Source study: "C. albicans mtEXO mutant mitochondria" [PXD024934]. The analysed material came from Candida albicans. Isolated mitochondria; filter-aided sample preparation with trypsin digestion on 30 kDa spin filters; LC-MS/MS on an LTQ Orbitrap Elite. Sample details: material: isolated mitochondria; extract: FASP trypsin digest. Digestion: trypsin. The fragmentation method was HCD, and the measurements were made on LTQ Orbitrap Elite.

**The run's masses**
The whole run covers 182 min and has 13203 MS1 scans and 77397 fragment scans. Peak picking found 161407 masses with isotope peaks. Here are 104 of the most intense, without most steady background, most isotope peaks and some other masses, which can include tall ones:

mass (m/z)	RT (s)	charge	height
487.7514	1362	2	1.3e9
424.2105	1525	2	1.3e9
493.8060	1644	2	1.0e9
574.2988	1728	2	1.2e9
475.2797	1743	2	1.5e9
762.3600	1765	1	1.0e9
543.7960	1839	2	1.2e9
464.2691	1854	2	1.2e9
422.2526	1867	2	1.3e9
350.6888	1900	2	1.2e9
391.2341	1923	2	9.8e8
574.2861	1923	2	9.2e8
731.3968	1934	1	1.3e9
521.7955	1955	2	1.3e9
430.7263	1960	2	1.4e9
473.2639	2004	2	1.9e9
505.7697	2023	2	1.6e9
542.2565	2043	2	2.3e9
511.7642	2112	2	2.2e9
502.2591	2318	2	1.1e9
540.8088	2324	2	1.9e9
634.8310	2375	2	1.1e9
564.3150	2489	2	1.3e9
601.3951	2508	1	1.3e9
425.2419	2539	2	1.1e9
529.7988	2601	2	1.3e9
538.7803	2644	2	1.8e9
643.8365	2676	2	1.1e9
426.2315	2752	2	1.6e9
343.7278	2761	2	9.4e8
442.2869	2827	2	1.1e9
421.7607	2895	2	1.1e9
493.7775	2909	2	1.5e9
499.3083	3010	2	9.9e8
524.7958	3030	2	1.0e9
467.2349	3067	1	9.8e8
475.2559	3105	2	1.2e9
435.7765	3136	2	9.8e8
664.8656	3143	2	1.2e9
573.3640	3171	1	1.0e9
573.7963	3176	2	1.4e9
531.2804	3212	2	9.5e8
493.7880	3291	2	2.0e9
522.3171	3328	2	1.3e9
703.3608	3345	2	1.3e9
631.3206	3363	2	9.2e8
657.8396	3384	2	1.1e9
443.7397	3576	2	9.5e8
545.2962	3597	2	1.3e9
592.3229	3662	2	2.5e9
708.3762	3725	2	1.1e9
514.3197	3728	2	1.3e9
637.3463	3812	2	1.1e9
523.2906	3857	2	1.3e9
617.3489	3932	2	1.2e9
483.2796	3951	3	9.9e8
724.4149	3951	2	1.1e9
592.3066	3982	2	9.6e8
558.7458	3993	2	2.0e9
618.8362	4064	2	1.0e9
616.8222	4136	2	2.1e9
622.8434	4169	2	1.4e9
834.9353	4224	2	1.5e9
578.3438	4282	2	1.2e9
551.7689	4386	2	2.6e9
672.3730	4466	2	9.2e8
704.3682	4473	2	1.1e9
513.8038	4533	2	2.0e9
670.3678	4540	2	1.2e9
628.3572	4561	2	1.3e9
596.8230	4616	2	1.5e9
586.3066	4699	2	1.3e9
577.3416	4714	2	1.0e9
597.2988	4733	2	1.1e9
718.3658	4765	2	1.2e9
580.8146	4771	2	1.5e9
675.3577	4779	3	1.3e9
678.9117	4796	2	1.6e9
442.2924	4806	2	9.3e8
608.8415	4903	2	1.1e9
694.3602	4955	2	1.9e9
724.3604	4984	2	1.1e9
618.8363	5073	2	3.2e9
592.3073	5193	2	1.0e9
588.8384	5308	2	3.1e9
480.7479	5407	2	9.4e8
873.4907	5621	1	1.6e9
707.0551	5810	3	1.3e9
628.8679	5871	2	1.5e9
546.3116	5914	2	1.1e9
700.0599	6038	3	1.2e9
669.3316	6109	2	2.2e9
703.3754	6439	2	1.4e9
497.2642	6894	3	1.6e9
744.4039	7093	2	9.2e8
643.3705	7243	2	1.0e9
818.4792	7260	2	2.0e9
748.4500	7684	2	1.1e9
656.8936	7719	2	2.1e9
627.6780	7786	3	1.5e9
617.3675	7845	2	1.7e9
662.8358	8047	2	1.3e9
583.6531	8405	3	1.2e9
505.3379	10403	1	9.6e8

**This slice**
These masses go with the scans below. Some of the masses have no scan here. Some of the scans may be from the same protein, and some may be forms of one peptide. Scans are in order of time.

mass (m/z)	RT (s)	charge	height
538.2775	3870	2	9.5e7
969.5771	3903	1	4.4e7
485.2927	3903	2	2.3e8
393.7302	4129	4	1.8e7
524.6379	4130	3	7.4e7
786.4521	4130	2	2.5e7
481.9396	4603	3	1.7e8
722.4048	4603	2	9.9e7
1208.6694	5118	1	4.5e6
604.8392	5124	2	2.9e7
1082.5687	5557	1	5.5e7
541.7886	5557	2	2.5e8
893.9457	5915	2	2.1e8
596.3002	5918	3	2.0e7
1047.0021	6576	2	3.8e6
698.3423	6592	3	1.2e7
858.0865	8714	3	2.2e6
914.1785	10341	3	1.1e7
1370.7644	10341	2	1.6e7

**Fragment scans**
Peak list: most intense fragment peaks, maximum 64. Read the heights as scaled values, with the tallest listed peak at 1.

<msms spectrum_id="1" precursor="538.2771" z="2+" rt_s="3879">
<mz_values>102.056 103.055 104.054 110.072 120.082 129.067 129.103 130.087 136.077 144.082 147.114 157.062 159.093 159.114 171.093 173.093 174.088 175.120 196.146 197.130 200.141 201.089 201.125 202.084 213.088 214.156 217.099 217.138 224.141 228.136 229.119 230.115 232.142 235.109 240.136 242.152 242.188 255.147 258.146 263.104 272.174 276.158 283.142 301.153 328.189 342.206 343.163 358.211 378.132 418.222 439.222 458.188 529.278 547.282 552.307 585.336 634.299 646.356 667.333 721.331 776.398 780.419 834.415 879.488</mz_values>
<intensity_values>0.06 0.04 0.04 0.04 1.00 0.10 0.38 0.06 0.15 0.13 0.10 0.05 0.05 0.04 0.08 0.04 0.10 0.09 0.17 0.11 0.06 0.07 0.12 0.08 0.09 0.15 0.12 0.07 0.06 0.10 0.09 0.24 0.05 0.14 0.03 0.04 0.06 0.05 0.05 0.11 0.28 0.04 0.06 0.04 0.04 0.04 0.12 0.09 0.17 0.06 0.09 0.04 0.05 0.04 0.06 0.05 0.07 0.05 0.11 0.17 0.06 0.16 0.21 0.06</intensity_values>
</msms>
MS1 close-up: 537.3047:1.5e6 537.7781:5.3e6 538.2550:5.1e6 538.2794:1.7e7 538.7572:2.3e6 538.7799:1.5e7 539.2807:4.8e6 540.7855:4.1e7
Peak identities:
120.082 → imm F
230.115 → y2
378.132 → b3
235.109 → a2
343.163 → int DLN
263.104 → b2
213.088 → y2-NH3
358.211 → y3
585.336 → y5
458.188 → int DDLN
Top hit: FDDLNLKPN, tentative
From: ATP-dependent RNA helicase eIF4A (TIF1, P87206), if the peptide is right

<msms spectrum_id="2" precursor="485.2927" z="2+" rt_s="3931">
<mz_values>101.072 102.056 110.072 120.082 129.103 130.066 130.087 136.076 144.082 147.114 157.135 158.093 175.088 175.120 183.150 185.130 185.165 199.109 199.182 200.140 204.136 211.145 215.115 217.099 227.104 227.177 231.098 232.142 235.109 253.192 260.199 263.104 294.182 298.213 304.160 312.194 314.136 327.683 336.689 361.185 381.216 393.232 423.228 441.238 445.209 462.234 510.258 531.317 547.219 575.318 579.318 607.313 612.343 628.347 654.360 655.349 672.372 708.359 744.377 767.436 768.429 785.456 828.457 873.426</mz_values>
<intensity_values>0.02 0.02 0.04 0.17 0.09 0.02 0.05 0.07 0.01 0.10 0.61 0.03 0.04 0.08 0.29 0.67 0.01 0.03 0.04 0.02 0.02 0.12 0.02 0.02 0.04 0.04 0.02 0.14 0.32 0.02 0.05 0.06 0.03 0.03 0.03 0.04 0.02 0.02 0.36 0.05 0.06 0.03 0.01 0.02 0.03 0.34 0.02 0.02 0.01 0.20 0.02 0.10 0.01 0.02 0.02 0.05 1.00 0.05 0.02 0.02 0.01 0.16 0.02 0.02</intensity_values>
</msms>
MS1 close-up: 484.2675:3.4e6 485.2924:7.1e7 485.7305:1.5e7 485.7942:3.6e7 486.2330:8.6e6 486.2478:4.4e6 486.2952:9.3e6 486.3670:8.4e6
Peak identities:
672.372 → y6
185.130 → b2
157.135 → a2
336.689 → y6 2+
462.234 → y4
183.150 → int LP-CO
575.318 → y5
785.456 → y7
232.142 → y2
211.145 → int LP
175.120 → y1
655.349 → y6-NH3
361.185 → y3
227.177 → int IL
312.194 → int PIT
199.182 → int IL-CO
298.213 → b3
294.182 → int PIT-H2O
445.209 → y4-NH3
158.093 → y1-NH3
393.232 → y7 2+
327.683 → y6-H2O 2+
215.115 → y2-NH3
231.098 → int TE
102.056 → imm E
654.360 → y6-H2O
441.238 → int PITE
768.429 → y7-NH3
Top hit: AILPITEGR, firm
From: ATP-dependent RNA helicase eIF4A (TIF1, P87206)

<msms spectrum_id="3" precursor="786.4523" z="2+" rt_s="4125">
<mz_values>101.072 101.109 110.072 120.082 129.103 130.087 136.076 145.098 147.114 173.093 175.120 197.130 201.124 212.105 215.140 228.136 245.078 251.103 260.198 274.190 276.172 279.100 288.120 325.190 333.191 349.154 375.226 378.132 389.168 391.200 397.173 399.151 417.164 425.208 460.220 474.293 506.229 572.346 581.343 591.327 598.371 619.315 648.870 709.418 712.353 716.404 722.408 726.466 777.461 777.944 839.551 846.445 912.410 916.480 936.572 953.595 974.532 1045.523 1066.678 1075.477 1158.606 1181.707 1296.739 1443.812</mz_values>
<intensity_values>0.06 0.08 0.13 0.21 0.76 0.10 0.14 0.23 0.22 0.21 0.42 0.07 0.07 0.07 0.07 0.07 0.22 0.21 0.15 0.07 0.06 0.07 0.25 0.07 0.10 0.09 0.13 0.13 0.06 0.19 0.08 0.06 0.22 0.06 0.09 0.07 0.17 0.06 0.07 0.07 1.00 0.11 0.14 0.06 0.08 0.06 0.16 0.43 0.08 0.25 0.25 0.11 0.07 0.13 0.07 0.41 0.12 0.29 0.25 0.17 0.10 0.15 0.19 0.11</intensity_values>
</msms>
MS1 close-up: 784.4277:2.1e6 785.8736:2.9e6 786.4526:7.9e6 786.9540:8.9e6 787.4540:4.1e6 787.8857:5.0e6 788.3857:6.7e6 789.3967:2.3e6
Peak identities:
598.371 → y5
726.466 → y6
175.120 → y1
953.595 → y8
839.551 → y7
1066.678 → y9
777.944 → prec-NH3 2+
120.082 → imm F
1296.739 → y11
391.200 → b3
506.229 → b4
722.408 → y12 2+
1181.707 → y10
648.870 → y11 2+
378.132 → int FDD
974.532 → b8
846.445 → b7
1443.812 → y12
619.315 → b5
101.109 → a1
274.190 → y2
581.343 → y5-NH3
325.190 → int PNI
212.105 → int PN
936.572 → y8-NH3
228.136 → int LN
276.172 → b2
Top hit: KFDDLNLKPNIVR, firm
From: ATP-dependent RNA helicase eIF4A (TIF1, P87206)

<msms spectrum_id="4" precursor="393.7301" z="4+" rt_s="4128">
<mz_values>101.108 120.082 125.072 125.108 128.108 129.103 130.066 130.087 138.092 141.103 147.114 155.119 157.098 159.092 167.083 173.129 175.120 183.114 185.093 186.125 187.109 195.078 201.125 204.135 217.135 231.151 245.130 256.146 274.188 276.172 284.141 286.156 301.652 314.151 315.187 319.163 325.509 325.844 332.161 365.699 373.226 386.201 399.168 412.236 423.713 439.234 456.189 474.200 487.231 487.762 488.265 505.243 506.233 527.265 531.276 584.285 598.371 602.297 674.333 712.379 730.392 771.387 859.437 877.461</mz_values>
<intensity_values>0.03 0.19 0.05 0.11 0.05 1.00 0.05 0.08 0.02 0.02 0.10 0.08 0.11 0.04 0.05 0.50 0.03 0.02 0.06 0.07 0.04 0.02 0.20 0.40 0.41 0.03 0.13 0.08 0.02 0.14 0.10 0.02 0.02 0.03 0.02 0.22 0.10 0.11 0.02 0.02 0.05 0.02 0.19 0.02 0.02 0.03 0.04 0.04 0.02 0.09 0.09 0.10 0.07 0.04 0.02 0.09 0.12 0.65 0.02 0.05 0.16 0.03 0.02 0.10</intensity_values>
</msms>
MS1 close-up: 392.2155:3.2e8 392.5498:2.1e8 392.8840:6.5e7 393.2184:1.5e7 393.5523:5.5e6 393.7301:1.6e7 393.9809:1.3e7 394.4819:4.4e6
Peak identities:
120.082 → imm F
276.172 → b2
598.371 → y5
506.233 → b4
175.120 → y1
101.108 → a1
301.652 → b5-NH3 2+
274.188 → y2
Top hit: KFDDLNLKPNIVR, speculative
From: ATP-dependent RNA helicase eIF4A (TIF1, P87206), if the peptide is right

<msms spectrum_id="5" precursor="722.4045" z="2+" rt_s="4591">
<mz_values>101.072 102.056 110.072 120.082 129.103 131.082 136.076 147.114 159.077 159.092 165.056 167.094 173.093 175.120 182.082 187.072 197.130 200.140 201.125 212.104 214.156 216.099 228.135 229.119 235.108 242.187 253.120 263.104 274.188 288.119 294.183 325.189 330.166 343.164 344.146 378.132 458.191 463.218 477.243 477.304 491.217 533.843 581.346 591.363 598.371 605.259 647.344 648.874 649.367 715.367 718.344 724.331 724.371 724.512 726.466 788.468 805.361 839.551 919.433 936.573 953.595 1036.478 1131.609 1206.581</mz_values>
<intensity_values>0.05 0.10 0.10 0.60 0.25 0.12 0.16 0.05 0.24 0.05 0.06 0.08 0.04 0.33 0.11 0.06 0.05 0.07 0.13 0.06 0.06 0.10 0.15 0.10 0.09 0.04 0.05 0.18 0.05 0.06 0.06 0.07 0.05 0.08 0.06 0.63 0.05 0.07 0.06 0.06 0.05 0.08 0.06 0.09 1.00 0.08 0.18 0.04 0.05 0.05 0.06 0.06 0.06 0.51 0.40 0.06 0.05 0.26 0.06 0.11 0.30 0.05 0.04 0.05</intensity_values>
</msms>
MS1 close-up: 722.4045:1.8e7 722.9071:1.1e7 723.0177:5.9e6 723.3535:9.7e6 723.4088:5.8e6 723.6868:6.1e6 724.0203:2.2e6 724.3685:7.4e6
Relative to scan 3, this peptide measures about 128.10 Da lighter. Shared peaks include scan 3's y1, y2, y5, y6, y7, y8 and y11 2+. Shifted by that mass: that scan's b3 to 263.104 (b2 here), b4 to 378.132 (b3 here), b5 to 491.217 (b4 here), b7 to 718.344 (b6 here).
Peak identities:
598.371 → y5
378.132 → b3
120.082 → imm F
726.466 → y6
175.120 → y1
953.595 → y8
839.551 → y7
263.104 → b2
228.135 → int LN
201.125 → int DL-CO
936.573 → y8-NH3
229.119 → int DL
235.108 → a2
591.363 → y10 2+
343.164 → int DLN
533.843 → y9 2+
605.259 → b5
200.140 → int LN-CO
325.189 → int PNI
463.218 → a4
477.304 → y8 2+
212.104 → int PN
344.146 → int DDL
581.346 → y5-NH3
718.344 → b6
458.191 → int DDLN
491.217 → b4
274.188 → y2
242.187 → int LK
648.874 → y11 2+
Top hit: FDDLNLKPNIVR, firm
From: ATP-dependent RNA helicase eIF4A (TIF1, P87206)

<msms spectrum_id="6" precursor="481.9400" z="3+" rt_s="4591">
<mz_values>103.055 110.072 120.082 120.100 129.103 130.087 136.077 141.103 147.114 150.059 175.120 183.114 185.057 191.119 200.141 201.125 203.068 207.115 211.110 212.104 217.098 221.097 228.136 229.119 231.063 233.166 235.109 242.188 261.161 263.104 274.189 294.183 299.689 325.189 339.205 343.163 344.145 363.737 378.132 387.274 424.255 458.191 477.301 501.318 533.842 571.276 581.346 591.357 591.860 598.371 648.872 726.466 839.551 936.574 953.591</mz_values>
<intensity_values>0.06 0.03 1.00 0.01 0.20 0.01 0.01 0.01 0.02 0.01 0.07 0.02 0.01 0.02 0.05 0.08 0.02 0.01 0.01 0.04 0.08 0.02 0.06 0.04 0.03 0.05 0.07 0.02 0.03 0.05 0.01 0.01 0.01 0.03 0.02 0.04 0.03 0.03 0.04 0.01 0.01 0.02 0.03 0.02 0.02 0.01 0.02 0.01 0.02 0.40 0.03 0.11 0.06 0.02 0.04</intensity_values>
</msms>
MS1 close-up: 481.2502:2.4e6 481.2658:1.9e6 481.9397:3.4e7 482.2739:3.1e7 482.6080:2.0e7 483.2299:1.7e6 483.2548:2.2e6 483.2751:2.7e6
The same neutral mass as scan 5, in a different charge state and at about the same time. Recurring here: scan 5's y5, y6, y7, y8, y8 2+, y9 2+, y10 2+ and y11 2+.
Peak identities:
120.082 → imm F
598.371 → y5
726.466 → y6
201.125 → int DL-CO
175.120 → y1
235.109 → a2
228.136 → int LN
839.551 → y7
200.141 → int LN-CO
263.104 → b2
343.163 → int DLN
229.119 → int DL
953.591 → y8
378.132 → b3
212.104 → int PN
344.145 → int DDL
231.063 → int DD
648.872 → y11 2+
477.301 → y8 2+
325.189 → int PNI
363.737 → y6 2+
458.191 → int DDLN
501.318 → y4
581.346 → y5-NH3
936.574 → y8-NH3
242.188 → int LK
533.842 → y9 2+
591.860 → y10 2+ iso1
203.068 → int DD-CO
591.357 → y10 2+
274.189 → y2
299.689 → y5 2+
387.274 → y3
424.255 → int PNIV
Top hit: FDDLNLKPNIVR, firm
From: ATP-dependent RNA helicase eIF4A (TIF1, P87206)

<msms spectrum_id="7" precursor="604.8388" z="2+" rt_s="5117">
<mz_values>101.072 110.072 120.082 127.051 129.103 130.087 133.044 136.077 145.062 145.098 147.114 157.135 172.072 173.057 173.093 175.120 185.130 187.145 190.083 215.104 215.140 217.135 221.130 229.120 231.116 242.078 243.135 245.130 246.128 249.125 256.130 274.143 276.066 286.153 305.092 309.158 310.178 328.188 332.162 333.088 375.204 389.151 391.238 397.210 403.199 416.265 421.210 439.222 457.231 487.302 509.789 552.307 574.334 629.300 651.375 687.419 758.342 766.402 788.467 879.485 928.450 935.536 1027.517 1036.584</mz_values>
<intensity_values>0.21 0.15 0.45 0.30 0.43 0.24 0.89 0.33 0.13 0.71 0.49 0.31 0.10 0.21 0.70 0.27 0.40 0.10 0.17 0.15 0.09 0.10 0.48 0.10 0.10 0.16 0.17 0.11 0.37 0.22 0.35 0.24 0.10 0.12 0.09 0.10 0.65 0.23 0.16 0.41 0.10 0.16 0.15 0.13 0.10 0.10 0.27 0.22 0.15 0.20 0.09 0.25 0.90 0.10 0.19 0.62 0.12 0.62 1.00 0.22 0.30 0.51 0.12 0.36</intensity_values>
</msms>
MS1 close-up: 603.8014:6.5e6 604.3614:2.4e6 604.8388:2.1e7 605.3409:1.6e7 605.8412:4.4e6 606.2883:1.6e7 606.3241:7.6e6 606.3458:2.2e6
Peak identities:
788.467 → y7
574.334 → y5
145.098 → a2
173.093 → b2
687.419 → y6
935.536 → y8
120.082 → imm F
1036.584 → y9
256.130 → b3-H2O
175.120 → y1
421.210 → b4
274.143 → b3
101.072 → imm Q
487.302 → y4
286.153 → y2-NH3
416.265 → y3
403.199 → b4-H2O
509.789 → y9-H2O 2+
Top hit: TATFTISALQR, firm
From: ATP-dependent RNA helicase eIF4A (TIF1, P87206)

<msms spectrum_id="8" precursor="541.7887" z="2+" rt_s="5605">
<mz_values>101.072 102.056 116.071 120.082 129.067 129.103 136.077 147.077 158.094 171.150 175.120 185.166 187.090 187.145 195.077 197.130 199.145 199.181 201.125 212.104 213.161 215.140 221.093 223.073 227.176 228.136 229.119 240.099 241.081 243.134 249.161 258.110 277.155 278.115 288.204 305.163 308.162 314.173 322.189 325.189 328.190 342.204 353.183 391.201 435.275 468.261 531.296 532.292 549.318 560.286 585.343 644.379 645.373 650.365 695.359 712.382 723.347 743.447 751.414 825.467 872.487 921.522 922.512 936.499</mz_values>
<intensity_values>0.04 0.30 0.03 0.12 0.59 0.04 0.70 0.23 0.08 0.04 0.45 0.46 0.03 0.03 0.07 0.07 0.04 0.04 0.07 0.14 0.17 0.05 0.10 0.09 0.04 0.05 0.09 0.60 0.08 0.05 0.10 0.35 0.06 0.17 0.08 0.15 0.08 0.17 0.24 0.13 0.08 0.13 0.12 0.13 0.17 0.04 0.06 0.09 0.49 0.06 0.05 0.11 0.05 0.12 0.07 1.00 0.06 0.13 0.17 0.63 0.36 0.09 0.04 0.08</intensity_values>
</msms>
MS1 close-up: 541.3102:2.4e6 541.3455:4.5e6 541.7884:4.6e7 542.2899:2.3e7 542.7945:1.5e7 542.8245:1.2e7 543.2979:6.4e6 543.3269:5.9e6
Peak identities:
712.382 → y5
136.077 → imm Y
825.467 → y6
240.099 → b2-H2O
549.318 → y4
175.120 → y1
258.110 → b2
102.056 → a1
322.189 → y2
278.115 → int YN
435.275 → y3
305.163 → y2-NH3
391.201 → int IYN
353.183 → b3-H2O
120.082 → imm F
249.161 → int IY-CO
532.292 → y4-NH3
158.094 → y1-NH3
241.081 → b2-NH3
936.499 → y7-NH3
695.359 → y5-NH3
277.155 → int IY
228.136 → int NI
101.072 → imm Q
Top hit: EQIYNIFR, firm
From: ATP-dependent RNA helicase eIF4A (TIF1, P87206)

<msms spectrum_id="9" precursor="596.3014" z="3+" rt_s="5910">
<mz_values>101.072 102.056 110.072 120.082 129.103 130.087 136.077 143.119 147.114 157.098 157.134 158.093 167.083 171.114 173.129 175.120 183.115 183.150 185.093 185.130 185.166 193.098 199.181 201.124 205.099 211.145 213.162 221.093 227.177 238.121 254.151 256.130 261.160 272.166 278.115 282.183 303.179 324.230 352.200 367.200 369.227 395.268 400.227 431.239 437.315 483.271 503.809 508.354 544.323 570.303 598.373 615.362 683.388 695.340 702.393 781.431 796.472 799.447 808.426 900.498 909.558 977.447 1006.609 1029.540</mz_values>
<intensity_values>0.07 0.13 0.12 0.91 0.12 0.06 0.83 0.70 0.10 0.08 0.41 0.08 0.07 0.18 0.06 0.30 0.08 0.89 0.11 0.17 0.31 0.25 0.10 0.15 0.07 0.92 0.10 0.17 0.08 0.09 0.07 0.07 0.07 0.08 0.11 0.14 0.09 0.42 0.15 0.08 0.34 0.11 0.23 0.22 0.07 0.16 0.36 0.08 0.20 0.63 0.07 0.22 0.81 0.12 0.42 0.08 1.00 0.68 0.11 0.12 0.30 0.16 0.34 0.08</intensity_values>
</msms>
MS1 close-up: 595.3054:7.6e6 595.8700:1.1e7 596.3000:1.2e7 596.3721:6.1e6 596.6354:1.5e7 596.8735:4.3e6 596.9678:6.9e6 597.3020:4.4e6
Peak identities:
120.082 → imm F
136.077 → imm Y
143.119 → a2
799.447 → y7
702.393 → y6
175.120 → y1
400.227 → y7 2+
431.239 → y3
615.362 → y5
544.323 → y4
171.114 → b2
102.056 → imm E
900.498 → y8
278.115 → int GYG
238.121 → int PSA-H2O
303.179 → y2
781.431 → y7-H2O
158.093 → y1-NH3
1029.540 → y9
101.072 → imm Q
256.130 → int PSA
Top hit: GIFGYGYETPSAIQQR, firm
From: ATP-dependent RNA helicase eIF4A (TIF1, P87206)
Probably mixed in: ALPLLLSNPPR [z=2] - b2 185.130, b3 282.183, y3 369.227, b4 395.268, y4 483.271, b5 508.354, y5 570.303, y6 683.388, y7 796.472, y8 909.558, y9 1006.609

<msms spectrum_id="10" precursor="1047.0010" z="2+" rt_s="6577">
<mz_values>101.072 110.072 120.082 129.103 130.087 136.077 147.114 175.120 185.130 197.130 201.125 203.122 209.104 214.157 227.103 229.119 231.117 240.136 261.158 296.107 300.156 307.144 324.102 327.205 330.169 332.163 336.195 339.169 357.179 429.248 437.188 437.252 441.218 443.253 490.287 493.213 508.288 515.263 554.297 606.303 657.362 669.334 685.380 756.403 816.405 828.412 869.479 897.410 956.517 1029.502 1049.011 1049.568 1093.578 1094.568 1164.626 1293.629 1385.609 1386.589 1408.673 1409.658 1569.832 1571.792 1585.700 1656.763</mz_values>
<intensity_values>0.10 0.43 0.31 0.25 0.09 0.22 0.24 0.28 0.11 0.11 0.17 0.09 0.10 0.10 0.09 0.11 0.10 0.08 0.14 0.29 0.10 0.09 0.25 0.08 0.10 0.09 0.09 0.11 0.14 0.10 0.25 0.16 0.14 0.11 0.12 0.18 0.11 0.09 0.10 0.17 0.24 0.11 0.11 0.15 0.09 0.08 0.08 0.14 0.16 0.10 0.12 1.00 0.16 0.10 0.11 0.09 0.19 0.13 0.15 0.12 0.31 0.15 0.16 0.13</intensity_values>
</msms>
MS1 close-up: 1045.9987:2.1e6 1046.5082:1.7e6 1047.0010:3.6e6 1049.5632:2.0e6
Peak identities:
110.072 → imm H
120.082 → imm F
175.120 → y1
1385.609 → y13
201.125 → b2
437.252 → b4
897.410 → y17 2+
1656.763 → y16
508.288 → b5
Top hit: VTVHASIGGTSMSDDIEAFR, good
From: ATP-dependent RNA helicase eIF4A (TIF1, P87206)

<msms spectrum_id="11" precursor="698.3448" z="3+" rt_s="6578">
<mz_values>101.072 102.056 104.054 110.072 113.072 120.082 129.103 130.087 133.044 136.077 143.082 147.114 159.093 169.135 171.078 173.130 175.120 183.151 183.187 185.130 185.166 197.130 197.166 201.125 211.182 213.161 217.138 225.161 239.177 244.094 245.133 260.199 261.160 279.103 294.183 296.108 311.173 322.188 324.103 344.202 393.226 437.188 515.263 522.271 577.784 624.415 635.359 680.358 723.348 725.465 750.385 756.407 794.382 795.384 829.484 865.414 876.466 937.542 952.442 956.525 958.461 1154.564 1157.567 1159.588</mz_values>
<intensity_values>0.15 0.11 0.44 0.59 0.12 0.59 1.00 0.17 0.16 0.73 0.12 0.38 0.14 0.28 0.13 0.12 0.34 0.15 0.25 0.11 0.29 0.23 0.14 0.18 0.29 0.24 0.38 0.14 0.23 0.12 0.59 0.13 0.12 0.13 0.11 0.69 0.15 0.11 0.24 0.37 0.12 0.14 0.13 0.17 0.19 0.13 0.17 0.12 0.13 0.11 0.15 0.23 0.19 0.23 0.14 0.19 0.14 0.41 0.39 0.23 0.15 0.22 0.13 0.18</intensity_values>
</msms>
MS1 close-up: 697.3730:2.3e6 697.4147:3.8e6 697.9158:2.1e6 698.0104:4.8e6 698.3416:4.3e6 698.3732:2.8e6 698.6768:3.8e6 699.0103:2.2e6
Peak identities:
120.082 → imm F
110.072 → imm H
104.054 → imm M
952.442 → y8
175.120 → y1
865.414 → y7
201.125 → b2
522.271 → y4
635.359 → y5
750.385 → y6
393.226 → y3
173.130 → a2
102.056 → imm E
322.188 → y2
Top hit: VTVHASIGGTSMSDDIEAFR, good
From: ATP-dependent RNA helicase eIF4A (TIF1, P87206)

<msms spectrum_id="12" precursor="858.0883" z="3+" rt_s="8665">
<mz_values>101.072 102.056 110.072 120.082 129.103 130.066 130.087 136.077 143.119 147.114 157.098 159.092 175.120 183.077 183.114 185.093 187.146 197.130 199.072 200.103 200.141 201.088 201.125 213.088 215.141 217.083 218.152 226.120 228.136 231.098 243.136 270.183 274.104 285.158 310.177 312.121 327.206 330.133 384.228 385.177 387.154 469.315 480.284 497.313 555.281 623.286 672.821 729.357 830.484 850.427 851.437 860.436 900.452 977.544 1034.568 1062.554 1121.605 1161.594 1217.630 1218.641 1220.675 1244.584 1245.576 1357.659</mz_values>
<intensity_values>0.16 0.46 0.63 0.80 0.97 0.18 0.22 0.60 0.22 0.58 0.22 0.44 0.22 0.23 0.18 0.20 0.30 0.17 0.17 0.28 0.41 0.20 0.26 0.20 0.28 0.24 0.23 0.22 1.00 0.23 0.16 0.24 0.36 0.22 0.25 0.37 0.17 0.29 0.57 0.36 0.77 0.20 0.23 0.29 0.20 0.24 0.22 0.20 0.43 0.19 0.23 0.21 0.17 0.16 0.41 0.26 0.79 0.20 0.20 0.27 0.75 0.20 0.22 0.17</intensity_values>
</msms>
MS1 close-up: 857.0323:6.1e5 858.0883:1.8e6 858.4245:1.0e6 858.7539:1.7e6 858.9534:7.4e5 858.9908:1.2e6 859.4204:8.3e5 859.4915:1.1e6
Peak identities:
129.103 → y1-H2O
387.154 → b4
136.077 → imm Y
147.114 → y1
102.056 → imm E
312.121 → b3-H2O
330.133 → b3
310.177 → y2
183.077 → b2-H2O
130.087 → y1-NH3
1244.584 → y10
201.088 → b2
900.452 → y7
1357.659 → y11
Top hit: (+42.01)-ASEGITEIDSGLIETNYDNVVYK, good
From: ATP-dependent RNA helicase eIF4A (TIF1, P87206)

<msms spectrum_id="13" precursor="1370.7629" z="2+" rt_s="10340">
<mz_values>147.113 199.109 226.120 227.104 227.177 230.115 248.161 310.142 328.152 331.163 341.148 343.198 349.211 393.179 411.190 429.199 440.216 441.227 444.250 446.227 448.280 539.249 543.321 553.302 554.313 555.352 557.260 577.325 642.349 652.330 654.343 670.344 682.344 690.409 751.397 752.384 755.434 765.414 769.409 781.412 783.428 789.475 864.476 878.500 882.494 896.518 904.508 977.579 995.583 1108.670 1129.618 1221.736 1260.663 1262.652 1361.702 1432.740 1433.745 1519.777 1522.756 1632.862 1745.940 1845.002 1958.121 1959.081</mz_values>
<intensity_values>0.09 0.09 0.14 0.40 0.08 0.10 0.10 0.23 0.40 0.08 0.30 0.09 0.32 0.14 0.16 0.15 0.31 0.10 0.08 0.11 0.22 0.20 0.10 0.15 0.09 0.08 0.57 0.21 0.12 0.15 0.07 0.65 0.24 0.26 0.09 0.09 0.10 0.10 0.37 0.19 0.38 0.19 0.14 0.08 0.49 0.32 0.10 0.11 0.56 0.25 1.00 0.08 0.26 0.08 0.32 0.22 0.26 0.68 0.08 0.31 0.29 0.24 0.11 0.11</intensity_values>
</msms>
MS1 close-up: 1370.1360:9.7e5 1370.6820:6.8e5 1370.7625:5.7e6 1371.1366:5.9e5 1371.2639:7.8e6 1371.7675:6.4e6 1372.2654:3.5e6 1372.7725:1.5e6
Peak identities:
1129.618 → y10
1519.777 → y14
670.344 → int PETTQI
557.260 → int PETTQ
995.583 → b9
328.152 → int PET
227.104 → int PE
783.428 → b7
896.518 → b8
349.211 → y3
1361.702 → y12
1632.862 → y15
440.216 → int PQDV
341.148 → int PQD
1745.940 → y16
1433.745 → y13 iso1
1260.663 → y11
690.409 → y6
1108.670 → b10
682.344 → int PQDVLE
1845.002 → y17
310.142 → int PET-H2O
1432.740 → y13
448.280 → y4
577.325 → y5
789.475 → y7
553.302 → int PQDVL
429.199 → int PETT
226.120 → int PQ
864.476 → y16-H2O 2+
977.579 → b9-H2O
1958.121 → y18
765.414 → b7-H2O
755.434 → a7
248.161 → y2
230.115 → int TQ
904.508 → y8
199.109 → int PE-CO
147.113 → y1
343.198 → int TQI
751.397 → y14-H2O 2+
554.313 → b5
1221.736 → b11
331.163 → int TTQ
444.250 → int TTQI
227.177 → b2
878.500 → b8-H2O
Top hit: LLPETTQIVLLSATMPQDVLEVTTK, firm
From: ATP-dependent RNA helicase eIF4A (TIF1, P87206)

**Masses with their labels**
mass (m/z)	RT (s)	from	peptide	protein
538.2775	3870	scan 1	FDDLNLKPN (uncertain)	TIF1, if the peptide is right
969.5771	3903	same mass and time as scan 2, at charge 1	AILPITEGR	TIF1
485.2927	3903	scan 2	AILPITEGR	TIF1
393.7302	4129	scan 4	KFDDLNLKPNIVR (only a guess)	TIF1, if the peptide is right
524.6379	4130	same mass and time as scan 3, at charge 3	KFDDLNLKPNIVR	TIF1
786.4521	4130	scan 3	KFDDLNLKPNIVR	TIF1
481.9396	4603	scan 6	FDDLNLKPNIVR	TIF1
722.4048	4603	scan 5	FDDLNLKPNIVR	TIF1
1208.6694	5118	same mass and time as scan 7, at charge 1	TATFTISALQR	TIF1
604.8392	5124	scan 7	TATFTISALQR	TIF1
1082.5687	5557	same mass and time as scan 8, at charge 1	EQIYNIFR	TIF1
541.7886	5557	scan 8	EQIYNIFR	TIF1
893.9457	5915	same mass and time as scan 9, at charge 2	GIFGYGYETPSAIQQR	TIF1
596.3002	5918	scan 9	GIFGYGYETPSAIQQR	TIF1
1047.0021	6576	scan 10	VTVHASIGGTSMSDDIEAFR	TIF1
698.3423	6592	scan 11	VTVHASIGGTSMSDDIEAFR	TIF1
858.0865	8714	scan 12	(+42.01)-ASEGITEIDSGLIETNYDNVVYK	TIF1
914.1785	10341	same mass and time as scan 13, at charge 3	LLPETTQIVLLSATMPQDVLEVTTK	TIF1
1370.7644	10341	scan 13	LLPETTQIVLLSATMPQDVLEVTTK	TIF1

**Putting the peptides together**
- Scans 2, 3, 5, 6, 7, 8, 9, 10, 11, 12 and 13: 9 peptides of ATP-dependent RNA helicase eIF4A (TIF1, P87206). These scans cover residues 2-61, 74-84, 120-139 and 184-216 of its 397 residues. Scans 1 and 4 may belong here too.